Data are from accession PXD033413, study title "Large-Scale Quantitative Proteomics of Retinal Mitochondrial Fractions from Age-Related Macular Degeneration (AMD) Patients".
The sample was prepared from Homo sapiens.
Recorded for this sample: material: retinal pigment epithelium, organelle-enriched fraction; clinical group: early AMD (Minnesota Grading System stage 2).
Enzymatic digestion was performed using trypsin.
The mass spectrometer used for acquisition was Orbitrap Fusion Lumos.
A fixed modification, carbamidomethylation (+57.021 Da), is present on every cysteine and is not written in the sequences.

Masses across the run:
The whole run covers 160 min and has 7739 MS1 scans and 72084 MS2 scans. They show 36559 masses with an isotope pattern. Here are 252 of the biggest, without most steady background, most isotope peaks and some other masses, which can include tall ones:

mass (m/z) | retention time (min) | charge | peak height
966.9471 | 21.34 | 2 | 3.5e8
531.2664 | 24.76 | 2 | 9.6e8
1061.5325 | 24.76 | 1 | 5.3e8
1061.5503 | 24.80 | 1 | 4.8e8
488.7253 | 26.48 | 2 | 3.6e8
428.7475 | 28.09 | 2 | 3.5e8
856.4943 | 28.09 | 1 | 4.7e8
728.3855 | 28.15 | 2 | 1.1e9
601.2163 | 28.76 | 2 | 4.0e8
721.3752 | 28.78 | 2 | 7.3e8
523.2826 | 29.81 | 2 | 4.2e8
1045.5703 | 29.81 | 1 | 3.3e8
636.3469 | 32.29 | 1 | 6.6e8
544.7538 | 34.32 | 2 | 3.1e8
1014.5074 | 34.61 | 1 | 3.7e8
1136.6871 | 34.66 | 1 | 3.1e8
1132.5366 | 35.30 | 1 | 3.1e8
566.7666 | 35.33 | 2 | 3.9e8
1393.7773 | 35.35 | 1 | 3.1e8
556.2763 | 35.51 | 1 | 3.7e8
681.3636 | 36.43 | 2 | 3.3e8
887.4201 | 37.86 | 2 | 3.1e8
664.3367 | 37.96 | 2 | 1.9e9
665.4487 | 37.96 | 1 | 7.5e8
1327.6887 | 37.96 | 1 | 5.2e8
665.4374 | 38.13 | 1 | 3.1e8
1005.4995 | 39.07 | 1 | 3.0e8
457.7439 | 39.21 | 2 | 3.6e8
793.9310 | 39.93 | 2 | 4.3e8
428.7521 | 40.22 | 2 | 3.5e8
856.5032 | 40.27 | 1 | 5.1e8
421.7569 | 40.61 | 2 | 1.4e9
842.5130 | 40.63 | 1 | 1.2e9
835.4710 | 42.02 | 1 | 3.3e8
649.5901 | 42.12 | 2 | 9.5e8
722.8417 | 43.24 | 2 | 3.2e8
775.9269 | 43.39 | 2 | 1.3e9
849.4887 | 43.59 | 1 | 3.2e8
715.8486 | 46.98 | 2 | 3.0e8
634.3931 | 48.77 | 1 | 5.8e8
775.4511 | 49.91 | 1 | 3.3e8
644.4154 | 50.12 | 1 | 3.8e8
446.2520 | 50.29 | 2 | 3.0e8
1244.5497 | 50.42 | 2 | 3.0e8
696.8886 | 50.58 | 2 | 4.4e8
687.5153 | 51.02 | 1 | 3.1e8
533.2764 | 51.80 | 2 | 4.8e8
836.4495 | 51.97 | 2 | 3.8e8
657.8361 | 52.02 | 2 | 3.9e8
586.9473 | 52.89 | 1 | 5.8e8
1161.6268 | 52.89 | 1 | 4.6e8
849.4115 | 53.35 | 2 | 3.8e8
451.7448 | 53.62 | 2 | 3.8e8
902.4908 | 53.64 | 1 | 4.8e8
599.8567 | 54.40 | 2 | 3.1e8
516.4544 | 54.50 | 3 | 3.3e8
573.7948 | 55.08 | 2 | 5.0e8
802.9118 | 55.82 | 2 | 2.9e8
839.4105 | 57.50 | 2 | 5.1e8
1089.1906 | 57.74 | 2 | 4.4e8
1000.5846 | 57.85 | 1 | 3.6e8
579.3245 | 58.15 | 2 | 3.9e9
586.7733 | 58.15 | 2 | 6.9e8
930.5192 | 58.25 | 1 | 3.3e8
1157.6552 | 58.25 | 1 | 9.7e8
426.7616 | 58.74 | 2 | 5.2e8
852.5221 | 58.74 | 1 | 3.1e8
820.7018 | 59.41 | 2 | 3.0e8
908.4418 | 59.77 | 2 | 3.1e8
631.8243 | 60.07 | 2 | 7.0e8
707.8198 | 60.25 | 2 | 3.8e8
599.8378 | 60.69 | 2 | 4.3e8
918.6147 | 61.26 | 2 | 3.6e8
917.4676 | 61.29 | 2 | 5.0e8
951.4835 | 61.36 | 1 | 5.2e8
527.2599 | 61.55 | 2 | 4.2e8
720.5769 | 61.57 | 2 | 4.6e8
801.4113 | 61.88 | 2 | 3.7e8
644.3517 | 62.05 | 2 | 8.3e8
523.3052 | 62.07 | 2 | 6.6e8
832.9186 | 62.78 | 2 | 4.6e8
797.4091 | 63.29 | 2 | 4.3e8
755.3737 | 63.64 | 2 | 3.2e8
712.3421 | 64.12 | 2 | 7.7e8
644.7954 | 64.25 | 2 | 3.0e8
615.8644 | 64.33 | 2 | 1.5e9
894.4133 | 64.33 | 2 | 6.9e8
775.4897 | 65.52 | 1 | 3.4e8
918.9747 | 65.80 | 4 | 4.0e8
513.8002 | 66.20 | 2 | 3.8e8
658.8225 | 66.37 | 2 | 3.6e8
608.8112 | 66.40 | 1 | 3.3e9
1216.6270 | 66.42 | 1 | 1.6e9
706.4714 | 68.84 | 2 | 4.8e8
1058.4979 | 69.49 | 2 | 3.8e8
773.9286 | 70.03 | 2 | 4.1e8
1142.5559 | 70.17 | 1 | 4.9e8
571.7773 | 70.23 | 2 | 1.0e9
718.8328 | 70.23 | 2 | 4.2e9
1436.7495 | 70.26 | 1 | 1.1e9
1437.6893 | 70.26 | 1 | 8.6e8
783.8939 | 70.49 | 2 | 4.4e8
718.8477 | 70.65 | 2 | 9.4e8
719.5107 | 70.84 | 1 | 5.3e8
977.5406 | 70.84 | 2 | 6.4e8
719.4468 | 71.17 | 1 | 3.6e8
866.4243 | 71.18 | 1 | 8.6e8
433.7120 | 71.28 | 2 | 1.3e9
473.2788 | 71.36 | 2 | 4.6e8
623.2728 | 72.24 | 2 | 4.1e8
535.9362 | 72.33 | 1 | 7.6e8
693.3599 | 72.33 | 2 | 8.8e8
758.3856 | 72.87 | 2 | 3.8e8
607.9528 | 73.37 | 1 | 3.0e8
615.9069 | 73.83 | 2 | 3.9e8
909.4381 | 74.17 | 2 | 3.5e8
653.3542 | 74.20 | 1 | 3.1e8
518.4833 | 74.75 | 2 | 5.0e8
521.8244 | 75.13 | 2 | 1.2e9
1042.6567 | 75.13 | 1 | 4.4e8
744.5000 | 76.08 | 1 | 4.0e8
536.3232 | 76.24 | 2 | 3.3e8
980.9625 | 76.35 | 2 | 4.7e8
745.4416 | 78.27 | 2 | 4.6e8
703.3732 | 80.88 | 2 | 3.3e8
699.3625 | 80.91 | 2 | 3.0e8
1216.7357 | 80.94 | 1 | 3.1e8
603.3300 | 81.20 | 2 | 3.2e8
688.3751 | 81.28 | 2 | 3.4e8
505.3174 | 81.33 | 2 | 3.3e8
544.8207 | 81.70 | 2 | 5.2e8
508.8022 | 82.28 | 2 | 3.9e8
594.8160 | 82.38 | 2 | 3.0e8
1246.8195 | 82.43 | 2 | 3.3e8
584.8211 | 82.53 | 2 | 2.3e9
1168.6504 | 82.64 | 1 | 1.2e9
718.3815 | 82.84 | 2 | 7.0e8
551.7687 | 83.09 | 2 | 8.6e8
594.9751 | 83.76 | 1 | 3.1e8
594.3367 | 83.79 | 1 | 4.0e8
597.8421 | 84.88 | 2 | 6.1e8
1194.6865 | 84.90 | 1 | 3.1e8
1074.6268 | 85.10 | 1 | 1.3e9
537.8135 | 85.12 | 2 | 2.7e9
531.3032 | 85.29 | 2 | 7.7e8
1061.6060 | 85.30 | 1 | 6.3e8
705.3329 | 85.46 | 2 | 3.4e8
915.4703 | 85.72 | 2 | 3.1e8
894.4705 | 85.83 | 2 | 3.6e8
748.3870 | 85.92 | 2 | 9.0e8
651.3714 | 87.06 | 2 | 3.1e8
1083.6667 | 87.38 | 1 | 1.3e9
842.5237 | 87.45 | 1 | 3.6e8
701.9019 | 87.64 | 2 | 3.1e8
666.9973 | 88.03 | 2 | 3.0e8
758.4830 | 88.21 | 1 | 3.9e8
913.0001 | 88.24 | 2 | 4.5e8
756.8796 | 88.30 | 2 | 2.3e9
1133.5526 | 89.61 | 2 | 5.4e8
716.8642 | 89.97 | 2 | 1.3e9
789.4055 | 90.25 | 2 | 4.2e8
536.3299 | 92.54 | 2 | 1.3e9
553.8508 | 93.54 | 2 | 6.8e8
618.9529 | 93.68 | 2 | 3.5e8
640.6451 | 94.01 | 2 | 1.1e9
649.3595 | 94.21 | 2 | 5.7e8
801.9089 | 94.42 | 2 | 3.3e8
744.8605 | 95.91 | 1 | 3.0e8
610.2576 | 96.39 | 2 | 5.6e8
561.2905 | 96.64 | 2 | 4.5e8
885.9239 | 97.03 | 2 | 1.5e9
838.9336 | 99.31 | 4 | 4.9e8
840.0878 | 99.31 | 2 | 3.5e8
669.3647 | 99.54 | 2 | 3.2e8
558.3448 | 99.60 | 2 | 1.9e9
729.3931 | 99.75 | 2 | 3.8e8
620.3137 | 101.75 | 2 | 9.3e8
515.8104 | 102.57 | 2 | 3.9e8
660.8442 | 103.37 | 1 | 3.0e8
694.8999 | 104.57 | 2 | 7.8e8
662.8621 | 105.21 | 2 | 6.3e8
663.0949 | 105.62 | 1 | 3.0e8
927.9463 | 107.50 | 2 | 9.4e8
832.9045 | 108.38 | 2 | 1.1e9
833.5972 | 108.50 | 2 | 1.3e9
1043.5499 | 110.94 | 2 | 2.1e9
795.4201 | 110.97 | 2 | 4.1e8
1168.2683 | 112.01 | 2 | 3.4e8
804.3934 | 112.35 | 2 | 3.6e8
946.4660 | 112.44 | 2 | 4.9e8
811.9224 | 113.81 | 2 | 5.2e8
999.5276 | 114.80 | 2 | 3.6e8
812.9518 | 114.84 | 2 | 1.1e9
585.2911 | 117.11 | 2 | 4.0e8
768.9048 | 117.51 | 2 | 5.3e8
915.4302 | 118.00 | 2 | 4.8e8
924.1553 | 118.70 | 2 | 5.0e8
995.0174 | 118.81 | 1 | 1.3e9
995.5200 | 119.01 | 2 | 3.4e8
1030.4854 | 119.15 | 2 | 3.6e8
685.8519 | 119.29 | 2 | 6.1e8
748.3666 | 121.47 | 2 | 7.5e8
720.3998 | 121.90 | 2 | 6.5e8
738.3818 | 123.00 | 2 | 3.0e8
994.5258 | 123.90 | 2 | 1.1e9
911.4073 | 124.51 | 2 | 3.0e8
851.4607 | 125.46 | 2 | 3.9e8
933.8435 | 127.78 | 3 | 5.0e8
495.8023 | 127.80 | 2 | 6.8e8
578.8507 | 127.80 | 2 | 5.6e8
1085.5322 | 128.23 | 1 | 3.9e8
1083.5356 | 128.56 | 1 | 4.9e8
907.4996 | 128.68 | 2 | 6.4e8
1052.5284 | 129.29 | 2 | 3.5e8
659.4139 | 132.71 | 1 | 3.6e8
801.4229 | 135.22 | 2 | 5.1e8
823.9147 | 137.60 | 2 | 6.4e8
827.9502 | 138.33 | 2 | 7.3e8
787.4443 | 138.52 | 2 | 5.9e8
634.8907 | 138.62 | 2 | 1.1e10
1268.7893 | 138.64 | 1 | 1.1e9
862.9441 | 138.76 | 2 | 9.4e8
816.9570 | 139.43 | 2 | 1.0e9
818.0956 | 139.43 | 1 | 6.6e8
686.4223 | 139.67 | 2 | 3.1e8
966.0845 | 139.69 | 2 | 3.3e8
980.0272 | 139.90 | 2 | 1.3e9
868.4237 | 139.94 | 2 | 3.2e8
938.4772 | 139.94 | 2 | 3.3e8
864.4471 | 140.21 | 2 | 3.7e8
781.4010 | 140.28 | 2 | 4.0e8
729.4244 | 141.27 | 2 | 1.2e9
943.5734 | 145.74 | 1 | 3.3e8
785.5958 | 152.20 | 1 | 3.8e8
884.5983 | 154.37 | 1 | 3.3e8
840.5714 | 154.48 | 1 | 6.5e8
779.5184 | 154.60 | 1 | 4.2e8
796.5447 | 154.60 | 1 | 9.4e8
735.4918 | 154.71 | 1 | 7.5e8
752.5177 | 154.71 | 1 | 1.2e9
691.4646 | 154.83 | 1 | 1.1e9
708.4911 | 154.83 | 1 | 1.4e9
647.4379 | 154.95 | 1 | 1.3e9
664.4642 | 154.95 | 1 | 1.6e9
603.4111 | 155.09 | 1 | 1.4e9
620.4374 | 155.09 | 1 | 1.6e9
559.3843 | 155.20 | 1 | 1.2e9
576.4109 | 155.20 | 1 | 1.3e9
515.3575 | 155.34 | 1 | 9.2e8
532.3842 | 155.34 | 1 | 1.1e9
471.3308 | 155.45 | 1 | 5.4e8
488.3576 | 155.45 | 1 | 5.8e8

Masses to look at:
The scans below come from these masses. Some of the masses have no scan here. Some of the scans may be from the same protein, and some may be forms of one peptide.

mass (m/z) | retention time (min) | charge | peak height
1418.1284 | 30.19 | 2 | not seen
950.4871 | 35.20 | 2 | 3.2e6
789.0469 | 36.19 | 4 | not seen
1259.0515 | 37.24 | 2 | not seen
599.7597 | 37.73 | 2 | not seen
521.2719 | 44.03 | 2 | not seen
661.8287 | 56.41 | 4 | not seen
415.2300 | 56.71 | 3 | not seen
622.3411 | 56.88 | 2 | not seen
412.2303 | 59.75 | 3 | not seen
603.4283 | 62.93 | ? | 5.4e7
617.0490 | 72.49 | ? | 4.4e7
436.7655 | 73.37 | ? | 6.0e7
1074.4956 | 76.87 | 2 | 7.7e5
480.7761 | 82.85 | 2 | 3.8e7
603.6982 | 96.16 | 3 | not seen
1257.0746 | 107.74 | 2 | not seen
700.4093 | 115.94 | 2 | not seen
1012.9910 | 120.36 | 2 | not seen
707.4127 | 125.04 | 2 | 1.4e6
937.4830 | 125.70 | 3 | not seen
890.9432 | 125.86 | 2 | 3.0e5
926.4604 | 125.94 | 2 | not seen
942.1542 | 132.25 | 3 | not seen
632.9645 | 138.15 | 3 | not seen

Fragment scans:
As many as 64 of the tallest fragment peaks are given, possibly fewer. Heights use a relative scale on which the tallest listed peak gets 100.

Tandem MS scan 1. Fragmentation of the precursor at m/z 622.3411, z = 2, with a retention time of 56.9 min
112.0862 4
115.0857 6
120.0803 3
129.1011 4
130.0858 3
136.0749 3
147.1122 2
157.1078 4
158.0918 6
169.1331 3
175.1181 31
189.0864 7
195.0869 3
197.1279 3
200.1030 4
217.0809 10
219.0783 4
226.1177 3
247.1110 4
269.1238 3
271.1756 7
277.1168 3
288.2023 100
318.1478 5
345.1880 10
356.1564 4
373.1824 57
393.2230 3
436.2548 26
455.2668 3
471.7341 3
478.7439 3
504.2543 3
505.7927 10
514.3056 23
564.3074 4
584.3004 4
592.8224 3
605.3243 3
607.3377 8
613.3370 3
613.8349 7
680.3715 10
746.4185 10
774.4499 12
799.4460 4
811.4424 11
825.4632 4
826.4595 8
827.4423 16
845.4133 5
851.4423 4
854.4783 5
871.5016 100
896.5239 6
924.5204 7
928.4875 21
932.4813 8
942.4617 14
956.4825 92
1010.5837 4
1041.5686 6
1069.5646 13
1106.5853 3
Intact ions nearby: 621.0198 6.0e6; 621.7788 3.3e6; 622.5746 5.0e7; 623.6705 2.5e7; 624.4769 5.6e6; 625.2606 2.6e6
Sequence: SERPPIFEIR
Certainty: almost certain
Alternative assignments: none
Explained peaks:
y1 175.1181
y2 288.2023
y4 564.3074
y6 774.4499
y7 871.5016
y7++ 436.2548
y8++ 514.3056
b2 217.0809
b3 373.1824
b6 680.3715
b7 827.4423
b8 956.4825
b8++ 478.7439
b9 1069.5646
y1-H2O 157.1078
y1-NH3 158.0918
y2-NH3 271.1756
y7-NH3 854.4783
y8-NH3 1010.5837
y8-NH3++ 505.7927
b3-NH3 356.1564
a2 189.0864
a3 345.1880
a7 799.4460
a8 928.4875
a9 1041.5686
parent-H2O++ 613.3370
parent-NH3++ 613.8349
FE internal 277.1168
PPIF internal 455.2668
imm R-NH3 112.0862
imm F 120.0803

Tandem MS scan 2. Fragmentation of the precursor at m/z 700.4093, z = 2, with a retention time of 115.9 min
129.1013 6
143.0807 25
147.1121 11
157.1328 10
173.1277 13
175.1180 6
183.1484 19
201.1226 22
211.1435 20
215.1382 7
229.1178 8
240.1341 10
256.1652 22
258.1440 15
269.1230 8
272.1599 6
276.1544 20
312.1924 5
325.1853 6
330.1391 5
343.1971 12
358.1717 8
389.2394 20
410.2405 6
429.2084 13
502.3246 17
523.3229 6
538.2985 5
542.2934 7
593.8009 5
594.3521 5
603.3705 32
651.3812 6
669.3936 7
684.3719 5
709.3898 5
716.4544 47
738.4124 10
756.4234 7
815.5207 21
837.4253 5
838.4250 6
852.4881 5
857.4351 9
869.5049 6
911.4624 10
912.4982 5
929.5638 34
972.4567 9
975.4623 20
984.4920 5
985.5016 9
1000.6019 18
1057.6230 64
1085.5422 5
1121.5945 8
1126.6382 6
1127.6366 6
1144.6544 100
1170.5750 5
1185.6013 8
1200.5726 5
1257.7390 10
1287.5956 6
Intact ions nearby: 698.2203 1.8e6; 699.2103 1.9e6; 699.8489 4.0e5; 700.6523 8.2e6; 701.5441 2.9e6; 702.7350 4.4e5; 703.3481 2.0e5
Sequence: AALSGANVLTLIEK
Certainty: almost certain
Alternative assignments: none
Explained peaks:
y1 147.1121
y2 276.1544
y3 389.2394
y4 502.3246
y5 603.3705
y6 716.4544
y7 815.5207
y8 929.5638
y9 1000.6019
y10 1057.6230
y11 1144.6544
y12 1257.7390
b2 143.0807
b3 256.1652
b4 343.1971
b8 684.3719
y1-H2O 129.1013
y2-H2O 258.1440
y11-H2O 1126.6382
y11-NH3 1127.6366
b4-H2O 325.1853
LT internal 215.1382
ALS internal 272.1599
SGAN internal 330.1391
Another precursor seems to contribute: LSDLDYMQFIR, charge 2, m/z 700.85; its peaks: y1 175.1180, b2 201.1226, y6 857.4351, y7 972.4567, y8 1085.5422, y9 1200.5726, y10 1287.5956

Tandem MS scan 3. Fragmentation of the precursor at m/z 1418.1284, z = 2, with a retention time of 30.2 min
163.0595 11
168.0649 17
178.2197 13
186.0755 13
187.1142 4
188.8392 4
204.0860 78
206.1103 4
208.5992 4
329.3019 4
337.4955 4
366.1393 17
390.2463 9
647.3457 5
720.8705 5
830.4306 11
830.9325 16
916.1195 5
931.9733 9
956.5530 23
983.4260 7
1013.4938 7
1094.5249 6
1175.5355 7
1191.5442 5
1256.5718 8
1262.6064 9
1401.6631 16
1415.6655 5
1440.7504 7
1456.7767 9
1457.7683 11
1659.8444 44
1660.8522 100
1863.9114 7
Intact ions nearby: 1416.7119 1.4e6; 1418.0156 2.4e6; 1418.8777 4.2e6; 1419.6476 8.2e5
Sequence: LN(HexNAc2Hex6)GTDPIVAADSKR
Certainty: highly likely
Alternative assignments: none
Explained peaks:
y3 390.2463
y6 647.3457
y9 956.5530
oxonium HexNAc-2H2O 168.0649
oxonium HexNAc-H2O 186.0755
oxonium HexNAc 204.0860
oxonium HexHexNAc 366.1393
Y1++ 830.4306
Y2++ 931.9733
Y0 1456.7767
Y1 1659.8444
Y1++ M+1 830.9325
Y0 M+1 1457.7683

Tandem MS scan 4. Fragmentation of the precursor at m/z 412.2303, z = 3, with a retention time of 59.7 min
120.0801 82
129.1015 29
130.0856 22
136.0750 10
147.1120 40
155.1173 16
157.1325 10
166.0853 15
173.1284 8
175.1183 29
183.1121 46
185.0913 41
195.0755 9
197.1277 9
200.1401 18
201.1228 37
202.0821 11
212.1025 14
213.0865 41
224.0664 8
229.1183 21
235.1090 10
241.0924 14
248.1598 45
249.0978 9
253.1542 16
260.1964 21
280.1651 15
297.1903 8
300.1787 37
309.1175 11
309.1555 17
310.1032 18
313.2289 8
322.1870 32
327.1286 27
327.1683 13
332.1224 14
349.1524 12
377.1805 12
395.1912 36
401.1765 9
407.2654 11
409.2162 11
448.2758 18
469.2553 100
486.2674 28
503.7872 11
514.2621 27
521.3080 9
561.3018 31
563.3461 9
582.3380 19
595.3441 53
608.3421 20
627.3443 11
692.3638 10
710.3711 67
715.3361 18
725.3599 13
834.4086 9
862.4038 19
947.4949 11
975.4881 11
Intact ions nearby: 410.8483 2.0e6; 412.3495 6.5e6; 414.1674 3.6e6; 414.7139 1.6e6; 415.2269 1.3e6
Sequence: LDREISNFLK
Certainty: almost certain
Alternative assignments: none
Explained peaks:
y1 147.1120
y2 260.1964
y3 407.2654
y4 521.3080
y5 608.3421
y8++ 503.7872
y9++ 561.3018
b2 229.1183
b4 514.2621
b5 627.3443
b8 975.4881
y1-H2O 129.1015
y1-NH3 130.0856
a2 201.1228
a4 486.2674
a8 947.4949
SNF internal 349.1524
DRE internal 401.1765
imm F 120.0801

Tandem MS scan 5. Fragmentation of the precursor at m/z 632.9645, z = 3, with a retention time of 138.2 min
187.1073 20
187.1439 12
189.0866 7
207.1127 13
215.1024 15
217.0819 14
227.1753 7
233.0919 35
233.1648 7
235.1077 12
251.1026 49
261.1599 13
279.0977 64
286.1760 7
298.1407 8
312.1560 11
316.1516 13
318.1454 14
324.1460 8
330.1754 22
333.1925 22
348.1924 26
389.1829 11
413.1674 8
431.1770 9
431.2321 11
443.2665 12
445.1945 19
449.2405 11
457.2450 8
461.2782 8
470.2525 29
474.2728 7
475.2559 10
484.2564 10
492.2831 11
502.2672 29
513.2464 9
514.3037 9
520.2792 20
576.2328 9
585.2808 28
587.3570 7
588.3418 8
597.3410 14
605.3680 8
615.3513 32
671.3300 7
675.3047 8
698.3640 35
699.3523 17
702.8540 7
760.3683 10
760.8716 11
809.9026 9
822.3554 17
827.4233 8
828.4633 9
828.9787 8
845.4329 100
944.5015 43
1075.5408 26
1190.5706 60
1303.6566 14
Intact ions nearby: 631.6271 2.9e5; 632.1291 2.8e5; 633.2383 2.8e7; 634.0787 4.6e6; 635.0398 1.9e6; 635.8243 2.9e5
Sequence: YDVDTLDMVFLDHWK
Certainty: almost certain
Alternative assignments: none
Explained peaks:
y2 333.1925
y3 470.2525
y4 585.2808
y5 698.3640
y6 845.4329
y7 944.5015
y8 1075.5408
y9 1190.5706
y10 1303.6566
y11++ 702.8540
y12++ 760.3683
y13++ 809.9026
b2 279.0977
b7 822.3554
y6-H2O 827.4233
b5-H2O 576.2328
a2 251.1026
DV-CO internal 187.1073
DT-CO internal 189.0866
DV internal 215.1024
DT internal 217.0819
FL-CO internal 233.1648
FL internal 261.1599
VDT-H2O internal 298.1407
VDT internal 316.1516
HW internal 324.1460
DVDT internal 431.1770
DTLD internal 445.1945
VFLD internal 475.2559
FLDH internal 513.2464
y12++ M+1 760.8716

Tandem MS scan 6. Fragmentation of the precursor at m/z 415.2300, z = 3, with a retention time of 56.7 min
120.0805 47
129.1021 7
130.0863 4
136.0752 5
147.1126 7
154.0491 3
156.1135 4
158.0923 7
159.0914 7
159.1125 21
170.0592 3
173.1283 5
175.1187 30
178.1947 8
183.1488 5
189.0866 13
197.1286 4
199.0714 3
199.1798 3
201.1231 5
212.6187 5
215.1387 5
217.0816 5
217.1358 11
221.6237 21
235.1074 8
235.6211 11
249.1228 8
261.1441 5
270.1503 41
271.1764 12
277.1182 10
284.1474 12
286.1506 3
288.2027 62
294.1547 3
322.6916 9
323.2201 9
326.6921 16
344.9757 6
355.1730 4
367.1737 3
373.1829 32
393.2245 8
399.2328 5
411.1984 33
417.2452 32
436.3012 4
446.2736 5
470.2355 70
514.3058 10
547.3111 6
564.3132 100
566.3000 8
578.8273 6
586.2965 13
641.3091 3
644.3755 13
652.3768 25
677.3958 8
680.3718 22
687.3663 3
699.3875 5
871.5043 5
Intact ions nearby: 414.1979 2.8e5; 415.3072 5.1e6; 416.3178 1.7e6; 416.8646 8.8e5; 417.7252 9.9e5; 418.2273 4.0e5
Same neutral mass as scan 1, in a different charge state and at about the same time. The peaks in common include that scan's b2, b3, b6, y1, y2, y4, y7 and y8++.
Sequence: SERPPIFEIR
Certainty: almost certain
Alternative assignments: none
Explained peaks:
y1 175.1187
y2 288.2027
y3 417.2452
y4 564.3132
y5 677.3958
y7 871.5043
y8++ 514.3058
y9++ 578.8273
b2 217.0816
b3 373.1829
b4 470.2355
b4++ 235.6211
b5++ 284.1474
b6 680.3718
y1-NH3 158.0923
y2-NH3 271.1764
y3-H2O 399.2328
b2-H2O 199.0714
b3-H2O 355.1730
a2 189.0866
a6 652.3768
FE-CO internal 249.1228
FE internal 277.1182
ER internal 286.1506
imm F 120.0805

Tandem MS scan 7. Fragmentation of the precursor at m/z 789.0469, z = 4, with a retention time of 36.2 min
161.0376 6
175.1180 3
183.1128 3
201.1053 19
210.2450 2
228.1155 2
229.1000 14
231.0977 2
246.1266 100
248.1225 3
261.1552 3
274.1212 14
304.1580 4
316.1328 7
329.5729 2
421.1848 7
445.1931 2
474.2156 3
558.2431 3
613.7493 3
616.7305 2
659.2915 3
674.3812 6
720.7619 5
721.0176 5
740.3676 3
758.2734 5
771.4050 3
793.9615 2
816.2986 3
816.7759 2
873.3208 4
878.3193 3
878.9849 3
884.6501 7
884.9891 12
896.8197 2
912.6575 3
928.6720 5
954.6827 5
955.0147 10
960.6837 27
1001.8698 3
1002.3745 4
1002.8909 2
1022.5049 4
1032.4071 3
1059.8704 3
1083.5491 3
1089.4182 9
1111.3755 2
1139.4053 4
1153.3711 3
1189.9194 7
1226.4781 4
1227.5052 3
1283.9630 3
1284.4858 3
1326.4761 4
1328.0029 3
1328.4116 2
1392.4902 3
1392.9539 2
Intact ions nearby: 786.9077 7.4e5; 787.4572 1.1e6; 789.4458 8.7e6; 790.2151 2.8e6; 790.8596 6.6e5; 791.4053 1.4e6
Sequence: CIPMSWTCDKEDDCEHGEDETHCNK
Certainty: almost certain
Alternative assignments: none
Explained peaks:
y2 261.1552
y3 421.1848
y4 558.2431
y5 659.2915
y8 1032.4071
y9 1089.4182
y10 1226.4781
y10++ 613.7493
y12++ 758.2734
y14++ 873.3208
y16++ 1001.8698
y18++ 1139.4053
y19++ 1189.9194
y21++ 1326.4761
y21+++ 884.6501
y23+++ 960.6837
b2 274.1212
a2 246.1266
PM-CO internal 201.1053
PM internal 229.1000
ET internal 231.0977
PMS internal 316.1328
y21+++ M+1 884.9891
y16++ M+1 1002.3745

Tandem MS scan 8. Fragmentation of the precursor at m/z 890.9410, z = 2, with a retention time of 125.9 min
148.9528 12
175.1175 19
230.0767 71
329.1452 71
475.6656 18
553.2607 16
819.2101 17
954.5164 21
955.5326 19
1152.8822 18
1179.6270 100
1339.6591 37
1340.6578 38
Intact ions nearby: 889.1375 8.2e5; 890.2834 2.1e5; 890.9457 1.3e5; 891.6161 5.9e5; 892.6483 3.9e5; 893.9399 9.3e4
Sequence: DNVICPGAPDFLAHVR
Certainty: highly likely
Alternative assignments: none
Explained peaks:
y1 175.1175
y8 954.5164
y11 1179.6270
y12 1339.6591
b2 230.0767
b3 329.1452
y12 M+1 1340.6578

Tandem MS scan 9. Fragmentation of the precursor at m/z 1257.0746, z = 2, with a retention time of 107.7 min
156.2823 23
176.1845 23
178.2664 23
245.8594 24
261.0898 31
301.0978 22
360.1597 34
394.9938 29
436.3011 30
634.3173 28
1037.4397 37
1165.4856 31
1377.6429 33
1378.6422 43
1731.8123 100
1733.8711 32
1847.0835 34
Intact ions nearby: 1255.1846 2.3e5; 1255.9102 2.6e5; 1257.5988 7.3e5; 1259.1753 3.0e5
Sequence: VMEMYQPSAVVLQCGADSLSGDR
Certainty: highly likely
Alternative assignments: none
Explained peaks:
y6 634.3173
y11 1165.4856
y13 1377.6429
y17 1731.8123
b3 360.1597
b9 1037.4397
ME internal 261.0898
y13 M+1 1378.6422

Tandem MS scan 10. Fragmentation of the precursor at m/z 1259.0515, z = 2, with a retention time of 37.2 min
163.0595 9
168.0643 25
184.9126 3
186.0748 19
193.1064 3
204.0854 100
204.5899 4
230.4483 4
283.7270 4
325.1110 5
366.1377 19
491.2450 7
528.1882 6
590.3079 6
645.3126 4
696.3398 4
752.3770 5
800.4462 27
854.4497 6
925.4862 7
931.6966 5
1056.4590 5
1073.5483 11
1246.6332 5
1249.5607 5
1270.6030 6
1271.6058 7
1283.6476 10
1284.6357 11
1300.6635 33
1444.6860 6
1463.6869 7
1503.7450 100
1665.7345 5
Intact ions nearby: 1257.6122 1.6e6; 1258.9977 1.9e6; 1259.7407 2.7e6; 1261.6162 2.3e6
Sequence: LN(HexNAc2Hex5)GTDPIVAADSK
Certainty: highly likely
Alternative assignments: none
Explained peaks:
y5 491.2450
y6 590.3079
y8 800.4462
y11 1073.5483
oxonium HexNAc-2H2O 168.0643
oxonium HexNAc-H2O 186.0748
oxonium HexNAc 204.0854
oxonium HexHexNAc 366.1377
oxonium Hex2HexNAc 528.1882
Y1++ 752.3770
Y0 1300.6635
Y1 1503.7450

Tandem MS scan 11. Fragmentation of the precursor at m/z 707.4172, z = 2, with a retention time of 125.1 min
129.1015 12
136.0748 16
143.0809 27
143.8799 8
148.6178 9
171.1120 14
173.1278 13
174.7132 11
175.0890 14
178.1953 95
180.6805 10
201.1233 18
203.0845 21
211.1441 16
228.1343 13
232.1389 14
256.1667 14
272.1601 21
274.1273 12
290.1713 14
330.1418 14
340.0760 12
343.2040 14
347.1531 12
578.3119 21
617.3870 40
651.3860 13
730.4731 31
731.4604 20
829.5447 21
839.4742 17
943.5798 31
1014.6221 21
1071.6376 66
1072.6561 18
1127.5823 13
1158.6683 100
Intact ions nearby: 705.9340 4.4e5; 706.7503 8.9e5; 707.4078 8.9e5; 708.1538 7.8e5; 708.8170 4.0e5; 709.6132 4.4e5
Relative to scan 2, the neutral mass is about 14.02 Da heavier. Shared peaks include that scan's b2, b3 and b4. Shifted by that mass: that scan's y2 to 290.1713, y5 to 617.3870, y6 to 730.4731, y7 to 829.5447, y8 to 943.5798.
Sequence: AALSGANVLTLIE(me)K
Certainty: highly likely
Alternative assignments: none
Explained peaks:
y2 290.1713
y5 617.3870
y6 730.4731
y7 829.5447
y8 943.5798
y9 1014.6221
y10 1071.6376
y11 1158.6683
b2 143.0809
b3 256.1667
b4 343.2040
y1-H2O 129.1015
y2-H2O 272.1601
LS-CO internal 173.1278
LS internal 201.1233
SGAN internal 330.1418

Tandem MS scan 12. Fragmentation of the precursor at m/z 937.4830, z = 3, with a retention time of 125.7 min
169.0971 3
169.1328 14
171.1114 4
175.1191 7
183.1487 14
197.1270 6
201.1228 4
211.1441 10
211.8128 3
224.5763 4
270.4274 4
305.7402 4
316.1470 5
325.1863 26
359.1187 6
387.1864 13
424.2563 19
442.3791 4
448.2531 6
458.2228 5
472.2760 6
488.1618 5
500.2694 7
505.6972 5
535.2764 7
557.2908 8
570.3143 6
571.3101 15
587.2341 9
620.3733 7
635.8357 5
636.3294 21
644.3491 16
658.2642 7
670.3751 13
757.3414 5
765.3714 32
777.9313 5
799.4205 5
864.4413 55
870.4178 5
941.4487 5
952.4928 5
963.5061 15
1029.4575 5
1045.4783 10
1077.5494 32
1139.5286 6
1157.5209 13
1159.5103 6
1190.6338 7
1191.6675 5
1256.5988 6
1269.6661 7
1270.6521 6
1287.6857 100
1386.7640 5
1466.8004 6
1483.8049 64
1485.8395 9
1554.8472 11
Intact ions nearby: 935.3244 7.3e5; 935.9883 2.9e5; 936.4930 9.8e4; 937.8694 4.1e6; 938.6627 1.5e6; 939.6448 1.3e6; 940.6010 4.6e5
Sequence: LSDALAVEDDQVAPVPLNVVETSSSVR
Certainty: almost certain
Alternative assignments: none
Explained peaks:
y1 175.1191
y4 448.2531
y5 535.2764
y6 636.3294
y7 765.3714
y8 864.4413
y9 963.5061
y10 1077.5494
y11 1190.6338
y12 1287.6857
y12++ 644.3491
y13 1386.7640
y14 1483.8049
y15 1554.8472
y15++ 777.9313
b2 201.1228
b3 316.1470
b4 387.1864
b5 500.2694
b6 571.3101
b7 670.3751
b8 799.4205
b11 1157.5209
b12 1256.5988
y12-H2O 1269.6661
y12-NH3 1270.6521
y12-NH3++ 635.8357
b11-H2O 1139.5286
a5 472.2760
AP internal 169.0971
PV-CO internal 169.1328
AV internal 171.1114
PL-CO internal 183.1487
PV internal 197.1270
PL internal 211.1441
PLN internal 325.1863
DDQ internal 359.1187
VPLN internal 424.2563
EDDQ internal 488.1618
PVPLNV internal 620.3733

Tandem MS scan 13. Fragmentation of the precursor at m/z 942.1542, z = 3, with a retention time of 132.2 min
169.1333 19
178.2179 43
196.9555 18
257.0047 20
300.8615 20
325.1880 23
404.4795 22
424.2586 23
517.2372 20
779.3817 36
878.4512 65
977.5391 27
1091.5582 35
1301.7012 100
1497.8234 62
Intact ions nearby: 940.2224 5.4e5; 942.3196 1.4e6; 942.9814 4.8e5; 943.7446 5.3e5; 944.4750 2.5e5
Sequence: LSDALAVEDDQVAPVPLNVVE(me)TSSSVR
Certainty: less likely
Alternative assignments: LSDALAVEDDQVAPVPLNVVETSSSVR(me) (less likely)
Too few site-determining ions to place the modification firmly.
Explained peaks, taking the likeliest candidate:
y7 779.3817
y8 878.4512
y9 977.5391
y10 1091.5582
y12 1301.7012
y14 1497.8234
PLN internal 325.1880

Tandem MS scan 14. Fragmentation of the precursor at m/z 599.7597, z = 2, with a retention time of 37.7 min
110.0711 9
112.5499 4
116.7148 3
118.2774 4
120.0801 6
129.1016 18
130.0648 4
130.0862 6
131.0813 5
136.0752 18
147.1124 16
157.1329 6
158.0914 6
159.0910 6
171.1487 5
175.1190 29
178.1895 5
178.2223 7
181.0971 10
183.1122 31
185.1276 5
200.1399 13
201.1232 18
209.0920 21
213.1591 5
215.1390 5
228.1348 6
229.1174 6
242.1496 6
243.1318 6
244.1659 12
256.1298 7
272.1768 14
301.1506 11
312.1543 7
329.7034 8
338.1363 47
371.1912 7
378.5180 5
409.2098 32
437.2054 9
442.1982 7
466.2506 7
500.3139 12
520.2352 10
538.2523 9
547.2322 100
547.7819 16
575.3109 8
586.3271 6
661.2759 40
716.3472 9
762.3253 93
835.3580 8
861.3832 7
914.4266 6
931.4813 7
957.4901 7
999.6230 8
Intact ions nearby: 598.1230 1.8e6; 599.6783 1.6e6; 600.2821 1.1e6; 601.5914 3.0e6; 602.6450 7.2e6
Sequence: (pyro)-QPEVTNPCDR
Certainty: almost certain
Alternative assignments: none
Explained peaks:
y1 175.1190
y4 547.2322
y5 661.2759
y6 762.3253
y7 861.3832
b2 209.0920
b3 338.1363
b4 437.2054
b5 538.2523
y1-NH3 158.0914
b5-H2O 520.2352
a2 181.0971
a4 409.2098
VT-H2O internal 183.1122
VT internal 201.1232
EV internal 229.1174

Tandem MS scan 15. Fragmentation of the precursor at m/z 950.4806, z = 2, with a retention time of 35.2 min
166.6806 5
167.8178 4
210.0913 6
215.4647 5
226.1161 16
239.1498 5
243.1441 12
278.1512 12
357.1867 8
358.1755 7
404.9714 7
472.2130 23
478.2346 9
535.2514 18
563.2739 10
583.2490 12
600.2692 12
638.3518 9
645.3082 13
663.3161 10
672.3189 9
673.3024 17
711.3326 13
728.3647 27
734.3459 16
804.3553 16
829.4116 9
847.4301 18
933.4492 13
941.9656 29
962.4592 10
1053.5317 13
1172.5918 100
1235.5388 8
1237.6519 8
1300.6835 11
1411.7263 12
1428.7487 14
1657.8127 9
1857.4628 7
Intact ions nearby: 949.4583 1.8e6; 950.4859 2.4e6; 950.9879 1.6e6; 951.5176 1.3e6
Sequence: NKNDQKPLDLAQGAEMK
Certainty: almost certain
Alternative assignments: none
Explained peaks:
y2 278.1512
y4 478.2346
y5 535.2514
y6 663.3161
y7 734.3459
y8 847.4301
y9 962.4592
y11 1172.5918
y12 1300.6835
y13 1428.7487
y15 1657.8127
y15++ 829.4116
b2 243.1441
b3 357.1867
b4 472.2130
b5 600.2692
b6 728.3647
b9 1053.5317
b11 1237.6519
y13-NH3 1411.7263
b2-NH3 226.1161
b5-NH3 583.2490
b6-NH3 711.3326
parent-NH3++ 941.9656
PLDLAQ internal 638.3518

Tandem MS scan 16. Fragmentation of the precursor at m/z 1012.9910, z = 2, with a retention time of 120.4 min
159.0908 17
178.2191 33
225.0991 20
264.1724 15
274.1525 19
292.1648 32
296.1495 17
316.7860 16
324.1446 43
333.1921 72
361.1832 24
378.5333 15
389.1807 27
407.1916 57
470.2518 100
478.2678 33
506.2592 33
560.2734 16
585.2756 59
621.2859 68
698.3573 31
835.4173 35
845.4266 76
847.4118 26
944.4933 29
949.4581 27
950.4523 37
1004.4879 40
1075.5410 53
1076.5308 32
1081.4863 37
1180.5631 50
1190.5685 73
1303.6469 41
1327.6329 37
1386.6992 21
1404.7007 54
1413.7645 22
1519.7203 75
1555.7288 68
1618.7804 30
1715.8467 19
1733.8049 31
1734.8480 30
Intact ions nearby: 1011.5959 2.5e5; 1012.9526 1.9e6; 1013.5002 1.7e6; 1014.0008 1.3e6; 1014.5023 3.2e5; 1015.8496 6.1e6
Against scan 5, the neutral mass is about 128.10 Da heavier. The peaks in common include scan 5's y3, y4, y5, y6, y7, y8, y9 and y10. Shifted by that mass: that scan's b2 to 407.1916 (b3 here), b7 to 950.4523 (b8 here).
Sequence: KYDVDTLDMVFLDHWK
Certainty: almost certain
Alternative assignments: none
Explained peaks:
y2 333.1921
y3 470.2518
y4 585.2756
y5 698.3573
y6 845.4266
y7 944.4933
y8 1075.5410
y9 1190.5685
y10 1303.6469
y11 1404.7007
y12 1519.7203
y13 1618.7804
y14 1733.8049
b2 292.1648
b3 407.1916
b4 506.2592
b5 621.2859
b7 835.4173
b8 950.4523
b9 1081.4863
b10 1180.5631
b11 1327.6329
b13 1555.7288
y11-H2O 1386.6992
b2-H2O 274.1525
b3-H2O 389.1807
a2 264.1724
a4 478.2678
parent-NH3++ 1004.4879
HW-CO internal 296.1495
HW internal 324.1446
imm W 159.0908

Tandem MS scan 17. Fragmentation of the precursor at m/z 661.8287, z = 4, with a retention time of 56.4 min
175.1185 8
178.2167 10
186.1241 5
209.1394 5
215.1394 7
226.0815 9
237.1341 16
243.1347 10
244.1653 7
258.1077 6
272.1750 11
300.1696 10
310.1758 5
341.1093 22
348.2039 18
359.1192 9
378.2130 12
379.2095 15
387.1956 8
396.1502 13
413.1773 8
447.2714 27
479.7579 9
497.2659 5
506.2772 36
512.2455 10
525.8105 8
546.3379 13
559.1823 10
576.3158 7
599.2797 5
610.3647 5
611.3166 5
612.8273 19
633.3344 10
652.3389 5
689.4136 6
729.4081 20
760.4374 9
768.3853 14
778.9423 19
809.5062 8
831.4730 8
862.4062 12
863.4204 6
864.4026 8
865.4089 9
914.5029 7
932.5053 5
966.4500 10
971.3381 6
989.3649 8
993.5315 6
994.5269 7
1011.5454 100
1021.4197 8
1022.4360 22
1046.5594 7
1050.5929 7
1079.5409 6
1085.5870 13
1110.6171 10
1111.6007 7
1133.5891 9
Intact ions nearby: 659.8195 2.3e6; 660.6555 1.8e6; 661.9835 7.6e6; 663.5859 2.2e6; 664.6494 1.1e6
Sequence: ENDMSPSNNVVPIHVPPTTENKPK
Certainty: highly likely
Alternative assignments: none
Explained peaks:
y2 244.1653
y9 1011.5454
y9++ 506.2772
y10 1110.6171
y13++ 729.4081
y14++ 778.9423
b3 359.1192
b9 989.3649
y9-H2O 993.5315
y9-NH3 994.5269
y9-H2O++ 497.2659
b2-H2O 226.0815
b3-H2O 341.1093
b5-H2O 559.1823
PIH internal 348.2039
PSNN internal 413.1773
VPIH internal 447.2714
PSNNV internal 512.2455
PSNNVV internal 611.3166

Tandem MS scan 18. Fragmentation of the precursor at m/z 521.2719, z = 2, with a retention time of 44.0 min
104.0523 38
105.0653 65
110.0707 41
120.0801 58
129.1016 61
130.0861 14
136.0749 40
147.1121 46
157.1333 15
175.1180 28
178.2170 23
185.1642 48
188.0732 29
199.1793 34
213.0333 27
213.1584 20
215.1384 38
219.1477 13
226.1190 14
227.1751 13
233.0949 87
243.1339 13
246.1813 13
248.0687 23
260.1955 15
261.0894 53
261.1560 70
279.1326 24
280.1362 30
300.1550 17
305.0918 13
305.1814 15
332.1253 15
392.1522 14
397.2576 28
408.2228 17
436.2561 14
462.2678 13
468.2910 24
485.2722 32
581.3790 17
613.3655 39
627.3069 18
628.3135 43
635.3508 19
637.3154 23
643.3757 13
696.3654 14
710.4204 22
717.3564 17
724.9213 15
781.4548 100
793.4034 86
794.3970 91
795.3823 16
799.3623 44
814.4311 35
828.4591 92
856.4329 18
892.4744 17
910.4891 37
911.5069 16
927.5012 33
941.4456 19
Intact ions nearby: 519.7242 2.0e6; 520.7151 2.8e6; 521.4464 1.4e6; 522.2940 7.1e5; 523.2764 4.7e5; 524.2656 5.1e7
Sequence: MEAEIAHLK
Certainty: almost certain
Alternative assignments: none
Explained peaks:
y1 147.1121
y2 260.1955
y3 397.2576
y4 468.2910
y5 581.3790
y6 710.4204
y7 781.4548
y8 910.4891
b2 261.0894
b3 332.1253
y1-H2O 129.1016
y1-NH3 130.0861
y8-H2O 892.4744
a2 233.0949
imm M 104.0523
imm H 110.0707

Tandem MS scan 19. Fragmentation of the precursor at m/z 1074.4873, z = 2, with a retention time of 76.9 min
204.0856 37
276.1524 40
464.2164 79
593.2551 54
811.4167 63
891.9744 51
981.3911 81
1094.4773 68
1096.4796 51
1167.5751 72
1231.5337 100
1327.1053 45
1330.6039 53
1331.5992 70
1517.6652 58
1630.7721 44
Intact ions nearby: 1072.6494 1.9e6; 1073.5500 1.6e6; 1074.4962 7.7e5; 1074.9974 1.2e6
Sequence: LGEGQFGEVHLCEVEGMEK
Certainty: highly likely
Alternative assignments: none
Explained peaks:
y2 276.1524
y4 464.2164
y5 593.2551
y8 981.3911
y9 1094.4773
y10 1231.5337
y11 1330.6039
b11 1167.5751
y11 M+1 1331.5992

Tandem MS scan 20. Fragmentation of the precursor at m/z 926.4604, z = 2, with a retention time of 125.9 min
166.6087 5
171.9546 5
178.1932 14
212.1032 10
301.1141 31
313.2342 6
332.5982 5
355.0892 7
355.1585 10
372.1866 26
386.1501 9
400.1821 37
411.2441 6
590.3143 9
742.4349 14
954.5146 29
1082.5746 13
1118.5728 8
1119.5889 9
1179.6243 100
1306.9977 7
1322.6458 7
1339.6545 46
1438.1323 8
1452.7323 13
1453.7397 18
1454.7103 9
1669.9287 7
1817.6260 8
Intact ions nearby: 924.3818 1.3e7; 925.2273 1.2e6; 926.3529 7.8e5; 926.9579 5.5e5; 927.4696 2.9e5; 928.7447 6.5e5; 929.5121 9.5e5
Compared with scan 8, the neutral mass is about 71.04 Da heavier. Shared peaks include scan 8's y8, y11 and y12. Moved by the same mass: that scan's b2 to 301.1141 (b3 here), b3 to 400.1821 (b4 here).
Sequence: ADNVICPGAPDFLAHVR
Certainty: almost certain
Alternative assignments: none
Explained peaks:
y3 411.2441
y6 742.4349
y8 954.5146
y10 1082.5746
y11 1179.6243
y11++ 590.3143
y12 1339.6545
y13 1452.7323
b3 301.1141
b4 400.1821
a4 372.1866
CPGA internal 386.1501
y13 M+1 1453.7397

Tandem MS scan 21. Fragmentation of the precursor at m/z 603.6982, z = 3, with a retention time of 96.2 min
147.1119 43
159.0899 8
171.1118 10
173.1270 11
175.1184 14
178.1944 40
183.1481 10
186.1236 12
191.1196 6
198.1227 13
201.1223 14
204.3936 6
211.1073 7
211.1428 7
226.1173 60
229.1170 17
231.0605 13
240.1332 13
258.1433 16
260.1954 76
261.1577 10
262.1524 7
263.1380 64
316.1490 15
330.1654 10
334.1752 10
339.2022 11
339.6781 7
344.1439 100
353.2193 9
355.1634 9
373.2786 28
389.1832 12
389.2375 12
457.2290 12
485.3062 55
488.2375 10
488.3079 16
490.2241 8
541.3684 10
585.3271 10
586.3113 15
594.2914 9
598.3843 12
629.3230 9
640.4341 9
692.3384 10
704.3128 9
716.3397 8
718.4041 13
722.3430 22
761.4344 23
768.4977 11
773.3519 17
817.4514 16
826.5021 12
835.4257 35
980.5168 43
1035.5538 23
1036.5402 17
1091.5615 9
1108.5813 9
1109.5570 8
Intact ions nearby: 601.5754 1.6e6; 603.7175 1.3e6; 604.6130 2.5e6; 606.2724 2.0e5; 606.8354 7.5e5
Sequence: KVTLVVGASQDIIPQLK
Certainty: almost certain
Alternative assignments: none
Explained peaks:
y1 147.1119
y2 260.1954
y4 485.3062
y5 598.3843
y7 826.5021
y11++ 585.3271
b5 541.3684
b6 640.4341
b8 768.4977
b2-NH3 211.1428
IPQ internal 339.2022

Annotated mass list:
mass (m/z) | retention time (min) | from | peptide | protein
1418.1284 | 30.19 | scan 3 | LN(HexNAc2Hex6)GTDPIVAADSKR | LRP1
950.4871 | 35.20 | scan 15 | NKNDQKPLDLAQGAEMK | OSBPL1A
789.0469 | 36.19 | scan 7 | CIPMSWTCDKEDDCEHGEDETHCNK | LRP1
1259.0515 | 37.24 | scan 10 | LN(HexNAc2Hex5)GTDPIVAADSK | LRP1
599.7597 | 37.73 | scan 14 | (pyro)-QPEVTNPCDR | LRP1
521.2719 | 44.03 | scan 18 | MEAEIAHLK | KTN1
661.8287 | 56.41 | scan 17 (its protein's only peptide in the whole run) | ENDMSPSNNVVPIHVPPTTENKPK | RAB11A (rests on one peptide)
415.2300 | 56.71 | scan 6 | SERPPIFEIR | LRP1
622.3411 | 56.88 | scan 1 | SERPPIFEIR | LRP1
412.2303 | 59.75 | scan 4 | LDREISNFLK | OSBPL1A
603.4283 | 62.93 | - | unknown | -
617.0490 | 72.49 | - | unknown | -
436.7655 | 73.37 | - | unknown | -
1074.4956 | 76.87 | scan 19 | LGEGQFGEVHLCEVEGMEK | DDR2
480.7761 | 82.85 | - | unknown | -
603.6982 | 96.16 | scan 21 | KVTLVVGASQDIIPQLK | COMT
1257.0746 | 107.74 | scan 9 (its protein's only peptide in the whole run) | VMEMYQPSAVVLQCGADSLSGDR | HDAC2 (rests on one peptide)
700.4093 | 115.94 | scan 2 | AALSGANVLTLIEK | LRP1
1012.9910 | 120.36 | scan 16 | KYDVDTLDMVFLDHWK | COMT
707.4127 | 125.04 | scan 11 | AALSGANVLTLIE(me)K | LRP1
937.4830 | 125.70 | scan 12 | LSDALAVEDDQVAPVPLNVVETSSSVR | KTN1
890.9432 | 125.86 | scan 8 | DNVICPGAPDFLAHVR | COMT
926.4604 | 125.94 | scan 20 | ADNVICPGAPDFLAHVR | COMT
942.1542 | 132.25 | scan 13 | LSDALAVEDDQVAPVPLNVVE(me)TSSSVR (only a guess) | KTN1, if the peptide is right
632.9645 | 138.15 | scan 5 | YDVDTLDMVFLDHWK | COMT

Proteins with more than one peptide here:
- Scans 1, 2, 3, 6, 7, 10, 11 and 14: 6 peptides of Prolow-density lipoprotein receptor-related protein 1 (LRP1, Q07954). These scans cover residues 784-793, 2361-2374, 2708-2732, 4074-4087 and 4144-4153 of its 4544 residues.
- Scans 4 and 15: 2 peptides of Oxysterol-binding protein-related protein 1 (OSBPL1A, Q9BXW6). These scans cover residues 206-222 and 373-382 of its 950 residues.
- Scans 5, 8, 16, 20 and 21: 5 peptides of Catechol O-methyltransferase (COMT, P21964). These scans cover residues 161-177, 179-194 and 218-234 of its 271 residues.
- Scans 12 and 18: 2 peptides of Kinectin (KTN1, Q86UP2). These scans cover residues 86-112 and 415-423 of its 1357 residues. Scan 13 may belong here too.